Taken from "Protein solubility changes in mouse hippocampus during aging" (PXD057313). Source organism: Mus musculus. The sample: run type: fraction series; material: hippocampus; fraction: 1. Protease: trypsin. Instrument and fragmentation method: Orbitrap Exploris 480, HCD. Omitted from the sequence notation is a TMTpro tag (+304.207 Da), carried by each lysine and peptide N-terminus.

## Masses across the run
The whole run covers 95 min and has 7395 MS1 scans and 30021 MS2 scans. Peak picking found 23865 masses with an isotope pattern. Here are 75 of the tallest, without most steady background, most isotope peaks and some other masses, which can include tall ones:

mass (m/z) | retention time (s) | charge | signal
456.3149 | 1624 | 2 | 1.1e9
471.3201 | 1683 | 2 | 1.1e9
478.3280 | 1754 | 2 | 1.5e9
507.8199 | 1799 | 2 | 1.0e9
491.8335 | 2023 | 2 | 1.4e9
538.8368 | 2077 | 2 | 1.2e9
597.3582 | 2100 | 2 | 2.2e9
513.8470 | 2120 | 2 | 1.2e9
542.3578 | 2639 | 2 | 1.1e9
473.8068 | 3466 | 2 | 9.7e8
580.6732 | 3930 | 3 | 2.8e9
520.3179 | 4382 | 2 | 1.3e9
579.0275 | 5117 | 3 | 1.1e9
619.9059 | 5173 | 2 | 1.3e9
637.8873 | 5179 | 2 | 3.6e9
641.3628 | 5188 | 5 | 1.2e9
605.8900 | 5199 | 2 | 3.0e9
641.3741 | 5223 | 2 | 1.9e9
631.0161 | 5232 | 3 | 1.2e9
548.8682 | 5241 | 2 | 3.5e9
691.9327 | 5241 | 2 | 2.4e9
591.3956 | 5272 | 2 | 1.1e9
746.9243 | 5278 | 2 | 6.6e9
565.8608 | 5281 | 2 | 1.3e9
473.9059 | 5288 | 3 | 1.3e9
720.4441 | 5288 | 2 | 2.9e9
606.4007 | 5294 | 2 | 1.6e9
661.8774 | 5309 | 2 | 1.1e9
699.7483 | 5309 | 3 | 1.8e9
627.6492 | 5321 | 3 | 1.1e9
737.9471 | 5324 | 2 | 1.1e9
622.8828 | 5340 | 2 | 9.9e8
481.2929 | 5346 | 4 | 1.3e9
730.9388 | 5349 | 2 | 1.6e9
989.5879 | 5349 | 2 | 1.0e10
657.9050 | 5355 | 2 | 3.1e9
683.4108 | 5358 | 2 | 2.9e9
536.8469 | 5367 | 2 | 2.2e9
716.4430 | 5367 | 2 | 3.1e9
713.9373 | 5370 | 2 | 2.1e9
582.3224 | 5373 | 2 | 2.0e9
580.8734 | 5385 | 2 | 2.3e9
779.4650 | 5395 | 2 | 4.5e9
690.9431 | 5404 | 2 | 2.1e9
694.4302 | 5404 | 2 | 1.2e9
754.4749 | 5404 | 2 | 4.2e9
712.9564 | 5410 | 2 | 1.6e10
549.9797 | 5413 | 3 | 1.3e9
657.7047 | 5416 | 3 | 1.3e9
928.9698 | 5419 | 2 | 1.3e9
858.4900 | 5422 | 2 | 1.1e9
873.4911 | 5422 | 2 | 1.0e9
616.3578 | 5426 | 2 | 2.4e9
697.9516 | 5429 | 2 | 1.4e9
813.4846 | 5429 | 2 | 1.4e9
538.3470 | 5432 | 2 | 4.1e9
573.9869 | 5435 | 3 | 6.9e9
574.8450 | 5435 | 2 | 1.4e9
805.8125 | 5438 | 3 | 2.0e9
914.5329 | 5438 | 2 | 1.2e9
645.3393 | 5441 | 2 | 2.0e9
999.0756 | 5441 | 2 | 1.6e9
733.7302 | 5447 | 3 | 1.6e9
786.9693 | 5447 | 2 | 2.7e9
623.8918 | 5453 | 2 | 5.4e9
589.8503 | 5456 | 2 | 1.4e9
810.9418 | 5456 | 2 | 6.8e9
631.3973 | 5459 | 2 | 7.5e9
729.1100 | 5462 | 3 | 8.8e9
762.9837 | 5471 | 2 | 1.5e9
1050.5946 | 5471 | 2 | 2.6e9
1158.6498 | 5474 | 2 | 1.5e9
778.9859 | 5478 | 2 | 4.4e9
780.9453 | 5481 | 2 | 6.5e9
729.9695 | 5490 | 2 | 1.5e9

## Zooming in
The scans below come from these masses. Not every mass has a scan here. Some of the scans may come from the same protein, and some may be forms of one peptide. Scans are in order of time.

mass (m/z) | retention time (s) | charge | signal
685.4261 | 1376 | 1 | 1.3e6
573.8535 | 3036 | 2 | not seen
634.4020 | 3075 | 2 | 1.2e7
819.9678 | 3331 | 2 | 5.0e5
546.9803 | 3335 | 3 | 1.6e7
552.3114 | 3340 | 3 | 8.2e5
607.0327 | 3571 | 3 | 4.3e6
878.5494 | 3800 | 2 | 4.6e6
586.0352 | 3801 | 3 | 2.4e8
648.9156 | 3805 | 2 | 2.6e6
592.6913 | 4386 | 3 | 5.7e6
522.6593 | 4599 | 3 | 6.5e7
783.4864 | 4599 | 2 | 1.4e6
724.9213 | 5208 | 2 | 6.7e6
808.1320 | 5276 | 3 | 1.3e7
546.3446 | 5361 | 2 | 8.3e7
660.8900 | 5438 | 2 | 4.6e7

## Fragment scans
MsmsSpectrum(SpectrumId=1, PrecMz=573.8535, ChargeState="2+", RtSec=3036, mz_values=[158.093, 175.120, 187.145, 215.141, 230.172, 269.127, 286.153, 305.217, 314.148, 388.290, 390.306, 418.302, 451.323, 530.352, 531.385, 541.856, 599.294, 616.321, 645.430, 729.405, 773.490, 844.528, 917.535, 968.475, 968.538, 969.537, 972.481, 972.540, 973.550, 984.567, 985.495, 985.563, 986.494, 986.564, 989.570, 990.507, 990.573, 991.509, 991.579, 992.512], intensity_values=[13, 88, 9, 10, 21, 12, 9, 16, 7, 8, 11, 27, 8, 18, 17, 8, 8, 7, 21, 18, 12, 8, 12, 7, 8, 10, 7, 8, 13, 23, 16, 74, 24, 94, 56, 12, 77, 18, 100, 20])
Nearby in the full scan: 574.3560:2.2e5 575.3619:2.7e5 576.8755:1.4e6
Potential peptides:
1. ILNQAQR - 99%
Source protein: Signal transducer and activator of transcription (Stat2, Q3UDU1)
What each peak is:
ion	m/z
y1-NH3	158.09
y1	175.12
y2-NH3	286.15
intact tag	305.22
int NQA	314.15
a1	390.31
b1	418.30
b2	531.39
y5-NH3	599.29
y5	616.32
b3	645.43
y6	729.41
b4	773.49
b5	844.53

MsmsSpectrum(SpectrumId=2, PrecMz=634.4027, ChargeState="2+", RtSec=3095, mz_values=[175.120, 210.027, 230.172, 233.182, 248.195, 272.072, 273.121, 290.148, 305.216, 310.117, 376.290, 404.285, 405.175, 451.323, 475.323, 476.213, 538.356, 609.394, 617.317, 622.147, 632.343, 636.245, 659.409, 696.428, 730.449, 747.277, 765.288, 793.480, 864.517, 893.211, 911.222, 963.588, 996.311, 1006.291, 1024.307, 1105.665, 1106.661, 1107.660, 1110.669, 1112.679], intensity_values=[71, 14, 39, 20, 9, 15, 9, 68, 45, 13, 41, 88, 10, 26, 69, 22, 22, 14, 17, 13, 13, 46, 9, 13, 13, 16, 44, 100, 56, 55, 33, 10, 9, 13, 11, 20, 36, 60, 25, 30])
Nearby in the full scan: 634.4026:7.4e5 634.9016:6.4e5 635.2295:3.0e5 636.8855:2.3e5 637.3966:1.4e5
Potential peptides:
1. VAPSASK - 99%
Source protein: Rho GTPase-activating protein 44 (Arhgap44, Q5SSM3)
What each peak is:
ion	m/z
intact tag	305.22
a1	376.29
b1	404.29
y1	451.32
b2	475.32
y2	538.36
y3	609.39
b4	659.41
y4	696.43
b5	730.45
y5	793.48
y6	864.52

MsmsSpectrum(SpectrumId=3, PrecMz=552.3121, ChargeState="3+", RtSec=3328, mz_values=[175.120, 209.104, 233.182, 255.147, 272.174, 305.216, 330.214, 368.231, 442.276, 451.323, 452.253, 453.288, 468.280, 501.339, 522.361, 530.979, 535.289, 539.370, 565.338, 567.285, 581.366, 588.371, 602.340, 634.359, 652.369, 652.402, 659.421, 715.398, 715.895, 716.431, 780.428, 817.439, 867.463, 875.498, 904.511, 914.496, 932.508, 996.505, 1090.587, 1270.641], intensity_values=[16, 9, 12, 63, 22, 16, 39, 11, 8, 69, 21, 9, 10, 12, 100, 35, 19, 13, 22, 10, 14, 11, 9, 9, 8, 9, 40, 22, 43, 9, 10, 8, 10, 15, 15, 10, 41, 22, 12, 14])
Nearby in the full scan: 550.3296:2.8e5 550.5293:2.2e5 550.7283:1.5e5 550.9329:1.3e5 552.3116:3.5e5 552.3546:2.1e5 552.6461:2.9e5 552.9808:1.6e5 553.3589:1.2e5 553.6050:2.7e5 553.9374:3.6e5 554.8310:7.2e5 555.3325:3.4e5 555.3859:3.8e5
Potential peptides:
1. M[Oxidation]LSQSEHAK - 99%
Source protein: Nesprin-1 (Syne1, Q6ZWR6)
What each peak is:
ion	m/z
int HA	209.10
intact tag	305.22
y3^2+	330.21
y1	451.32
b1	452.25
b2-CH4SO	501.34
y2	522.36
parent-CH4SO^3+	530.98
b2	565.34
b7^2+	567.29
b3-CH4SO	588.37
y8^2+	602.34
b3-H2O	634.36
b3	652.37
y3	659.42
b4-CH4SO	716.43
b4	780.43
b5	867.46
y5	875.50
b6-CH4SO	932.51
b6	996.51
y7	1090.59

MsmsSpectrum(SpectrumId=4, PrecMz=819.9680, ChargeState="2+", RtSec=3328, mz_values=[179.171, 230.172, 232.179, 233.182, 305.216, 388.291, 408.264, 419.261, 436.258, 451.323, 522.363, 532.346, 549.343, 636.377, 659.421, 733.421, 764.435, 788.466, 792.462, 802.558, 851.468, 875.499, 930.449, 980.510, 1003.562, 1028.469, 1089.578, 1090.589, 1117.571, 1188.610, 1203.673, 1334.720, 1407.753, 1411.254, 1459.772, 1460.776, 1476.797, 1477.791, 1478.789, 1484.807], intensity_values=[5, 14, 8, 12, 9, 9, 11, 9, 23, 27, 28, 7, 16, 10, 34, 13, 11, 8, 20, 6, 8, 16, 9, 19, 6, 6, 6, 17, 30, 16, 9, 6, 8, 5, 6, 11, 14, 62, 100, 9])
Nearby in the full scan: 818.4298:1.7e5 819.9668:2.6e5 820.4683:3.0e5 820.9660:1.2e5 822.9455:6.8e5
Relative to scan 3, this peptide measures about 15.99 Da lighter. Shared peaks include that scan's y1, y2, y3, y5 and y7. Shifted by that mass: that scan's b1 to 436.26, b2 to 549.34, b3 to 636.38, b4 to 764.44, b5 to 851.47.
Potential peptides:
1. MLSQSEHAK - 99%
Source protein: Nesprin-1 (Syne1, Q6ZWR6)
What each peak is:
ion	m/z
intact tag	305.22
a1	408.26
b1	436.26
y1	451.32
y2	522.36
b2	549.34
b3	636.38
y3	659.42
b4	764.44
y4	788.47
b5	851.47
y5	875.50
b6	980.51
y6	1003.56
a7	1089.58
y7	1090.59
b7	1117.57
b8	1188.61
y8	1203.67

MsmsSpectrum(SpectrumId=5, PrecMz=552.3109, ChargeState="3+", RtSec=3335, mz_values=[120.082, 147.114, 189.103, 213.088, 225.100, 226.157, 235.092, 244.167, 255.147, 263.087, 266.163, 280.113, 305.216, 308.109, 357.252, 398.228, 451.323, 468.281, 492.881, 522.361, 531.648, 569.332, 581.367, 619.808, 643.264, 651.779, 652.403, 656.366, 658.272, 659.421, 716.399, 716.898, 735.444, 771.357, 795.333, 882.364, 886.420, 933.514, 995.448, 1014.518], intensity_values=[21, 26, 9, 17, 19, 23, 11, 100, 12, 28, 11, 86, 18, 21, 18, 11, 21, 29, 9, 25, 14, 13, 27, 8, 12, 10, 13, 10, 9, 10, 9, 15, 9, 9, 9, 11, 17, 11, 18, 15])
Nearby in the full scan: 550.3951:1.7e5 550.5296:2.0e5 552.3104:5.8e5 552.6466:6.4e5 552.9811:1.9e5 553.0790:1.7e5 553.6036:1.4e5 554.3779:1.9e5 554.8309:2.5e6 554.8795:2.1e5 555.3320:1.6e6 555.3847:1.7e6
The same precursor as scan 3 and at about the same time. The peaks in common include that scan's y1, y2 and y3.
Potential peptides:
1. M[Oxidation]LSQSEHAK - 90%
Source protein: Nesprin-1 (Syne1, Q6ZWR6)
What each peak is:
ion	m/z
intact tag	305.22
y1	451.32
y2	522.36
y3	659.42

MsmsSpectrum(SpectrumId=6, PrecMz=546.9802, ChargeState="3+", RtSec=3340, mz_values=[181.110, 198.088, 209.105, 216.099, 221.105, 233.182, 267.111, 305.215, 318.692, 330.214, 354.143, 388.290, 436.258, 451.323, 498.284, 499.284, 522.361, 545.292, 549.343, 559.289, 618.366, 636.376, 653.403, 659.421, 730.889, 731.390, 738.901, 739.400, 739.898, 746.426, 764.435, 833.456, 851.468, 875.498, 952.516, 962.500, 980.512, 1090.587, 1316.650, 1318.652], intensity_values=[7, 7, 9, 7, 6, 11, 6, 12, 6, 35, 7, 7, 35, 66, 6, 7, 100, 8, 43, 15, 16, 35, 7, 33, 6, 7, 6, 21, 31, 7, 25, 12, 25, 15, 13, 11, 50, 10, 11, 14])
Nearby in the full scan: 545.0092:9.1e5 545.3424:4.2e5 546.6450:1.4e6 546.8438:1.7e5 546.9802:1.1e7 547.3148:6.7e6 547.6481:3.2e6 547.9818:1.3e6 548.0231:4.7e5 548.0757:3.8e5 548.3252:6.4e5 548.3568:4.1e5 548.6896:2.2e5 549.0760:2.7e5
The same neutral mass as scan 4, at another charge and at about the same time. The peaks in common include scan 4's b4, b5, b6, y1, y2, y3, y5 and y7.
Potential peptides:
1. MLSQSEHAK - 99%
Source protein: Nesprin-1 (Syne1, Q6ZWR6)
What each peak is:
ion	m/z
int HA-CO	181.11
int SQ-H2O	198.09
int HA	209.11
int SQ	216.10
int EH	267.11
intact tag	305.22
y3^2+	330.21
int SEH	354.14
b1	436.26
y1	451.32
y2	522.36
b2	549.34
b7^2+	559.29
b3-H2O	618.37
b3	636.38
y3	659.42
b4-H2O	746.43
b4	764.44
b5-H2O	833.46
b5	851.47
y5	875.50
a6	952.52
b6-H2O	962.50
b6	980.51
y7	1090.59

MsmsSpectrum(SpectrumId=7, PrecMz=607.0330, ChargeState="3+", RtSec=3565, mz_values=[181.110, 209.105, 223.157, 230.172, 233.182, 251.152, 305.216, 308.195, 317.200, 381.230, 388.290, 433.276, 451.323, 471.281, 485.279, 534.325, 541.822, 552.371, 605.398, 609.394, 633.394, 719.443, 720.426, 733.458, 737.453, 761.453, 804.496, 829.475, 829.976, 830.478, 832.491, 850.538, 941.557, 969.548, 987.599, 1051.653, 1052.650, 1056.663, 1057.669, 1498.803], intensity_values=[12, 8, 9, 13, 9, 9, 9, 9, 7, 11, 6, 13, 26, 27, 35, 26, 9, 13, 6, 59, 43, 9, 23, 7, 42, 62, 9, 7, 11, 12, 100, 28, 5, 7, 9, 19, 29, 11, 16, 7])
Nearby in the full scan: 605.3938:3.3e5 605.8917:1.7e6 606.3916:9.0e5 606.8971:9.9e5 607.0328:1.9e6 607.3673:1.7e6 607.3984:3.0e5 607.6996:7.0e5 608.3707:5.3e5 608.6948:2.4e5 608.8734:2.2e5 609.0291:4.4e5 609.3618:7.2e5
Potential peptides:
1. QTVQAHLQGTK - 99%
Source protein: Nesprin-1 (Syne1, Q6ZWR6)
What each peak is:
ion	m/z
int AH-CO	181.11
int AH	209.11
int HL-CO	223.16
int HL	251.15
intact tag	305.22
b1	433.28
y1	451.32
b6^2+	485.28
b2	534.33
b7^2+	541.82
y2	552.37
a3	605.40
y3	609.39
b3	633.39
y4-H2O	719.44
y4-NH3	720.43
a4	733.46
y4	737.45
b4	761.45
a5	804.50
b5	832.49
y5	850.54
a6	941.56
b6	969.55
y6	987.60

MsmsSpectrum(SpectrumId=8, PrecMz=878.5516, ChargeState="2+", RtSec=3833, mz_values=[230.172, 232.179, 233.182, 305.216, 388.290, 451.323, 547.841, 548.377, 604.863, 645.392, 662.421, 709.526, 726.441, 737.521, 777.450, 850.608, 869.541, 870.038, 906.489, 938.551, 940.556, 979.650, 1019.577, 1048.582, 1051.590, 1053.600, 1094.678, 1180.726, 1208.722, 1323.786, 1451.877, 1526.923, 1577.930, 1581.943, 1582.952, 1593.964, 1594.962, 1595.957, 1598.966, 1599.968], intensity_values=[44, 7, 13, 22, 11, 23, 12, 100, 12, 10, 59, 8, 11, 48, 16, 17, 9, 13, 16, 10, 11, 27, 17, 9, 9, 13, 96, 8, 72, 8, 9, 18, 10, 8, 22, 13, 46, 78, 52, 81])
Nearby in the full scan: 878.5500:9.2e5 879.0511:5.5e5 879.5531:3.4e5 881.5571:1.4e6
Potential peptides:
1. KLEDNPK - 99%
Source protein: Elongation factor 1-alpha 2 (Eef1a2, P62631)
What each peak is:
ion	m/z
intact tag	305.22
y1	451.32
b4^2+	547.84
y2	548.38
b5^2+	604.86
y3-NH3	645.39
y3	662.42
a1	709.53
b1	737.52
y4	777.45
b2	850.61
parent-H2O^2+	869.54
parent-NH3^2+	870.04
y5	906.49
b3	979.65
y6	1019.58
b4	1094.68
a5	1180.73
b5	1208.72

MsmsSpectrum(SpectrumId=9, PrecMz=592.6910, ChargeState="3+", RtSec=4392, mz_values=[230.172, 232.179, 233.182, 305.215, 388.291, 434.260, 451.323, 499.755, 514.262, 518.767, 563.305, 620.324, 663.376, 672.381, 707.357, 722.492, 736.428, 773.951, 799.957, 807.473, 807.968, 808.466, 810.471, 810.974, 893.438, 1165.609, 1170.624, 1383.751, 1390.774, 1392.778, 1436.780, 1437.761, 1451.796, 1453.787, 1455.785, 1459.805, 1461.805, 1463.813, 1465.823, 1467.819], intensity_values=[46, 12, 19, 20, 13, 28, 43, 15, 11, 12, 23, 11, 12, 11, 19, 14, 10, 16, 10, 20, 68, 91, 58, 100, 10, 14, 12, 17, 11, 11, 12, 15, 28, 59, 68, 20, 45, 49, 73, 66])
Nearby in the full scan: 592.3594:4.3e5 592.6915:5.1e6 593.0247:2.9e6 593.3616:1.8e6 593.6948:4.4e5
Potential peptides:
1. EEGSWKK - 90%
Source protein: Sodium/potassium-transporting ATPase subunit beta-1 (Atp1b1, P14094)
What each peak is:
ion	m/z
intact tag	305.22
b1	434.26
y1	451.32
b2	563.31
b3	620.32
b6^2+	663.38
b4	707.36
b5	893.44

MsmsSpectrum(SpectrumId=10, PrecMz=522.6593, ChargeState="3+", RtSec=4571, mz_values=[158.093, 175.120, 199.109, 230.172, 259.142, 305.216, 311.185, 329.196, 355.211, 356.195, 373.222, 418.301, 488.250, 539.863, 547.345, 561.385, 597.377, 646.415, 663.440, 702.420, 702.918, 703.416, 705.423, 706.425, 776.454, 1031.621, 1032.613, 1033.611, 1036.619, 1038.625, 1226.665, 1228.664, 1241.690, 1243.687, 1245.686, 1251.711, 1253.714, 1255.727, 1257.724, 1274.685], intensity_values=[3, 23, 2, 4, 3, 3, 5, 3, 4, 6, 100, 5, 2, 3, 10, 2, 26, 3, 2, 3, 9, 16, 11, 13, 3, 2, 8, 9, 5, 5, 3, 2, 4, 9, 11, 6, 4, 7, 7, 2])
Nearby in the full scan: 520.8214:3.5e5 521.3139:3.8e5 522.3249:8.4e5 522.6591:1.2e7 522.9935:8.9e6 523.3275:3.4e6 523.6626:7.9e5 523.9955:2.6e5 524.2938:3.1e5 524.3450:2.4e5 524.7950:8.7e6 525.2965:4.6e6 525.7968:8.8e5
Potential peptides:
1. LEVKDPTR - 99%
Source protein: Neurofascin (Nfasc, A0A087WPX3)
What each peak is:
ion	m/z
y1-NH3	158.09
y1	175.12
int PT	199.11
y2-NH3	259.14
intact tag	305.22
y3-H2O	355.21
y3-NH3	356.20
y3	373.22
b1	418.30
y4	488.25
b4^2+	539.86
b2	547.35
b5^2+	597.38
b3	646.42
int EVKD	776.45

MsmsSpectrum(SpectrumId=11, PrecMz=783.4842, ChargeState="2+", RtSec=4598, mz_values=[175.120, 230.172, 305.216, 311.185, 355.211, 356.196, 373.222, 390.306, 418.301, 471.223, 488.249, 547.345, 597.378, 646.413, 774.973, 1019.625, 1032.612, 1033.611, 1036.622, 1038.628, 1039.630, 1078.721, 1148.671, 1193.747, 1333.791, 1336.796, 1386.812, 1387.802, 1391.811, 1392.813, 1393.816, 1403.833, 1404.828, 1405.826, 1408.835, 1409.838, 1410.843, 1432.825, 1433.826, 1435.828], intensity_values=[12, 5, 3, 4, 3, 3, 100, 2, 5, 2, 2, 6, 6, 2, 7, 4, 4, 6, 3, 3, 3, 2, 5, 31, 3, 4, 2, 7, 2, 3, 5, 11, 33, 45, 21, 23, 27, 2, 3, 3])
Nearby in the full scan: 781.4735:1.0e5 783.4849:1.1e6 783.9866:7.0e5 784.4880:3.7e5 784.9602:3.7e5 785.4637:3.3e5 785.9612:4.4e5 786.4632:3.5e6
The same neutral mass as scan 10, in a different charge state and at about the same time. Recurring here: that scan's b1, b2, b3, b5^2+, y1, y3 and y4.
Potential peptides:
1. LEVKDPTR - 99%
Source protein: Neurofascin (Nfasc, A0A087WPX3)
What each peak is:
ion	m/z
y1	175.12
intact tag	305.22
y3-H2O	355.21
y3-NH3	356.20
y3	373.22
a1	390.31
b1	418.30
y4-NH3	471.22
y4	488.25
b2	547.35
b5^2+	597.38
b3	646.41
parent-NH3^2+	774.97
y6	1019.63
b4	1078.72
y7	1148.67
b5	1193.75

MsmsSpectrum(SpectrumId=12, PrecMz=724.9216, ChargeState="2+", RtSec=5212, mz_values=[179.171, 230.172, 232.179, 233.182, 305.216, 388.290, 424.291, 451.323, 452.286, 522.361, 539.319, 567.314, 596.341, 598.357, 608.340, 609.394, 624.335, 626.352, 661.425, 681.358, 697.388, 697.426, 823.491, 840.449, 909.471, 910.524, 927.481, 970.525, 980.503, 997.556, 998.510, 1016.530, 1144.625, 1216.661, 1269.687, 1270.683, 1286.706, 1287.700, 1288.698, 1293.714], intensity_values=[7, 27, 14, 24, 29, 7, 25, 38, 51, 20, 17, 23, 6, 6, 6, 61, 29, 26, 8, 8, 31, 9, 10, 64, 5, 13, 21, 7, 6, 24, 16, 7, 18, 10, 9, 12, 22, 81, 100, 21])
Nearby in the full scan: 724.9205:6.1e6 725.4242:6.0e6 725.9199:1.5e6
Potential peptides:
1. FSSVDSAK - 99%
Source protein: E3 ubiquitin-protein ligase HECW1 (Hecw1, Q8K4P8)
What each peak is:
ion	m/z
intact tag	305.22
a1	424.29
y1	451.32
b1	452.29
y2	522.36
b2	539.32
a3	598.36
b3-H2O	608.34
y3	609.39
b3	626.35
y5	823.49
b5	840.45
b6-H2O	909.47
y6	910.52
b6	927.48
a7	970.53
b7-H2O	980.50
y7	997.56
b7	998.51

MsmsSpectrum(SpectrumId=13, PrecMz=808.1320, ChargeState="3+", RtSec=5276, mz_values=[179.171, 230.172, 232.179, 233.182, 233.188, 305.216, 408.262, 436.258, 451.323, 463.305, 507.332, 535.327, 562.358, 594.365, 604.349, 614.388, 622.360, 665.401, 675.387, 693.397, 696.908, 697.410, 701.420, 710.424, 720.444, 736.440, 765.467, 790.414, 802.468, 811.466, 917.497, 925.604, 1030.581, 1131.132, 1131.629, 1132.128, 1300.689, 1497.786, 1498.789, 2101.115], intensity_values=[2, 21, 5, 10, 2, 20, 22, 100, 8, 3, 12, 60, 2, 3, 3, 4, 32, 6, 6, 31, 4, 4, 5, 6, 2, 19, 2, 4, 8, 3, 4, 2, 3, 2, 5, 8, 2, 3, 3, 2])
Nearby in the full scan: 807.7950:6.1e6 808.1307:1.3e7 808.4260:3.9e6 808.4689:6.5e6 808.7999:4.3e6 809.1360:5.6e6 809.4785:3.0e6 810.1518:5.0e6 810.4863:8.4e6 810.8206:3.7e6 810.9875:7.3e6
Potential peptides:
1. SKTPTGPDLDTSYK - 90%
Source protein: Nesprin-1 (Syne1, Q6ZWR6)
What each peak is:
ion	m/z
intact tag	305.22
y1	451.32
b3^2+	463.31
b5^2+	562.36
y2	614.39
b8^2+	696.91
b8^2+ isotope	697.41
y3	701.42
y4	802.47
y5	917.50
b3	925.60
y6	1030.58
y11	1497.79
y11 isotope	1498.79

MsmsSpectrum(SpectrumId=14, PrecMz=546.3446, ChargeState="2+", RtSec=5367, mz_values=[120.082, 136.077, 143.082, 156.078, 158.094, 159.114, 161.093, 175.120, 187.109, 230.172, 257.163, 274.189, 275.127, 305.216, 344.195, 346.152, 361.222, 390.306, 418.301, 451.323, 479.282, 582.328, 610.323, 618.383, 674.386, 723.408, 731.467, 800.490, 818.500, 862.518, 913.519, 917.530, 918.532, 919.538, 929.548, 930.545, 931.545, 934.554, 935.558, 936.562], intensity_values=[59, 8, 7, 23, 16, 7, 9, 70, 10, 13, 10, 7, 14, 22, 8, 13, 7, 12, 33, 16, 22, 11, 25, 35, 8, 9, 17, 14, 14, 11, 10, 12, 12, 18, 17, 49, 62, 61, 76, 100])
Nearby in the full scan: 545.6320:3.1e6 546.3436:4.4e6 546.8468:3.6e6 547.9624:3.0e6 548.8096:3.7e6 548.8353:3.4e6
Potential peptides:
1. LEALSVR - 95%
Source protein: Ran-specific GTPase-activating protein (Ranbp1, P34022)
What each peak is:
ion	m/z
y1-NH3	158.09
y1	175.12
y2-NH3	257.16
y2	274.19
intact tag	305.22
y3-NH3	344.20
y3	361.22
a1	390.31
b1	418.30
b3	618.38
y6	674.39
b4	731.47
b5-H2O	800.49
b5	818.50

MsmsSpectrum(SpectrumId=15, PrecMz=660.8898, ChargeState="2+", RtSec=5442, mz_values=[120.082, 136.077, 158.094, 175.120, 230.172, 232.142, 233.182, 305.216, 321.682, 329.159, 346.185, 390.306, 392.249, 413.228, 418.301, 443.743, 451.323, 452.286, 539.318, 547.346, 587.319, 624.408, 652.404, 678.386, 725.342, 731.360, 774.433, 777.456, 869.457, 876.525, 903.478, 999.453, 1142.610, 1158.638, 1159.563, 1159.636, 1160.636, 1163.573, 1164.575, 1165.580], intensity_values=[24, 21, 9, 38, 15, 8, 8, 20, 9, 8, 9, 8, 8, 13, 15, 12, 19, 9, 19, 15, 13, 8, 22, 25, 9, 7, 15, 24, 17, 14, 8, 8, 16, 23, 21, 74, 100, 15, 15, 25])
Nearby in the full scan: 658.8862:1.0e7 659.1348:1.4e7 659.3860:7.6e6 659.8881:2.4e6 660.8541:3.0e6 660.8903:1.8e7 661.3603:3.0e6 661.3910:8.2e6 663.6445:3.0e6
Potential peptides:
1. LEMVVVNGR - 99%
Source protein: Neurofascin (Nfasc, A0A087WPX3)
What each peak is:
ion	m/z
y1-NH3	158.09
y1	175.12
y2	232.14
intact tag	305.22
y3-NH3	329.16
y3	346.19
a1	390.31
b1	418.30
b2	547.35
b3	678.39
y7	774.43
b4	777.46
b5	876.53
y8	903.48

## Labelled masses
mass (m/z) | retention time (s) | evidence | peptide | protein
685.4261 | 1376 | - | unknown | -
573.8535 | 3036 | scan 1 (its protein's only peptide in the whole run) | ILNQAQR | Stat2 (rests on one peptide)
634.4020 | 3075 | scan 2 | VAPSASK | Arhgap44
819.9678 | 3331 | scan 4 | MLSQSEHAK | Syne1
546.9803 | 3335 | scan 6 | MLSQSEHAK | Syne1
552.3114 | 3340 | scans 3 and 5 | M[Oxidation]LSQSEHAK | Syne1
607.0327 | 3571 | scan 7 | QTVQAHLQGTK | Syne1
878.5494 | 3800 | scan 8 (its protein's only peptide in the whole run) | KLEDNPK | Eef1a2 (rests on one peptide)
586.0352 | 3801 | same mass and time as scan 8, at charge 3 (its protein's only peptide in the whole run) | KLEDNPK | Eef1a2 (rests on one peptide)
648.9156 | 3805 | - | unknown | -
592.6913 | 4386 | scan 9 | EEGSWKK | Atp1b1
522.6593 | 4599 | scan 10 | LEVKDPTR | Nfasc
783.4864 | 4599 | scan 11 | LEVKDPTR | Nfasc
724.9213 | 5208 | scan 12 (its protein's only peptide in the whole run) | FSSVDSAK | Hecw1 (rests on one peptide)
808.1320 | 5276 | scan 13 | SKTPTGPDLDTSYK | Syne1
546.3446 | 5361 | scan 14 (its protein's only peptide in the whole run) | LEALSVR | Ranbp1 (rests on one peptide)
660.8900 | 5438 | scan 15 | LEMVVVNGR | Nfasc

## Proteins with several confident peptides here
- Scans 3, 4, 5, 6, 7 and 13: 3 peptides of Nesprin-1 (Syne1, Q6ZWR6). These scans cover residues 635-643, 4002-4012 and 8361-8374 of its 8799 residues.
- Scans 10, 11 and 15: 2 peptides of Neurofascin (Nfasc, A0A087WPX3). These scans cover residues 516-523 and 906-914 of its 1347 residues.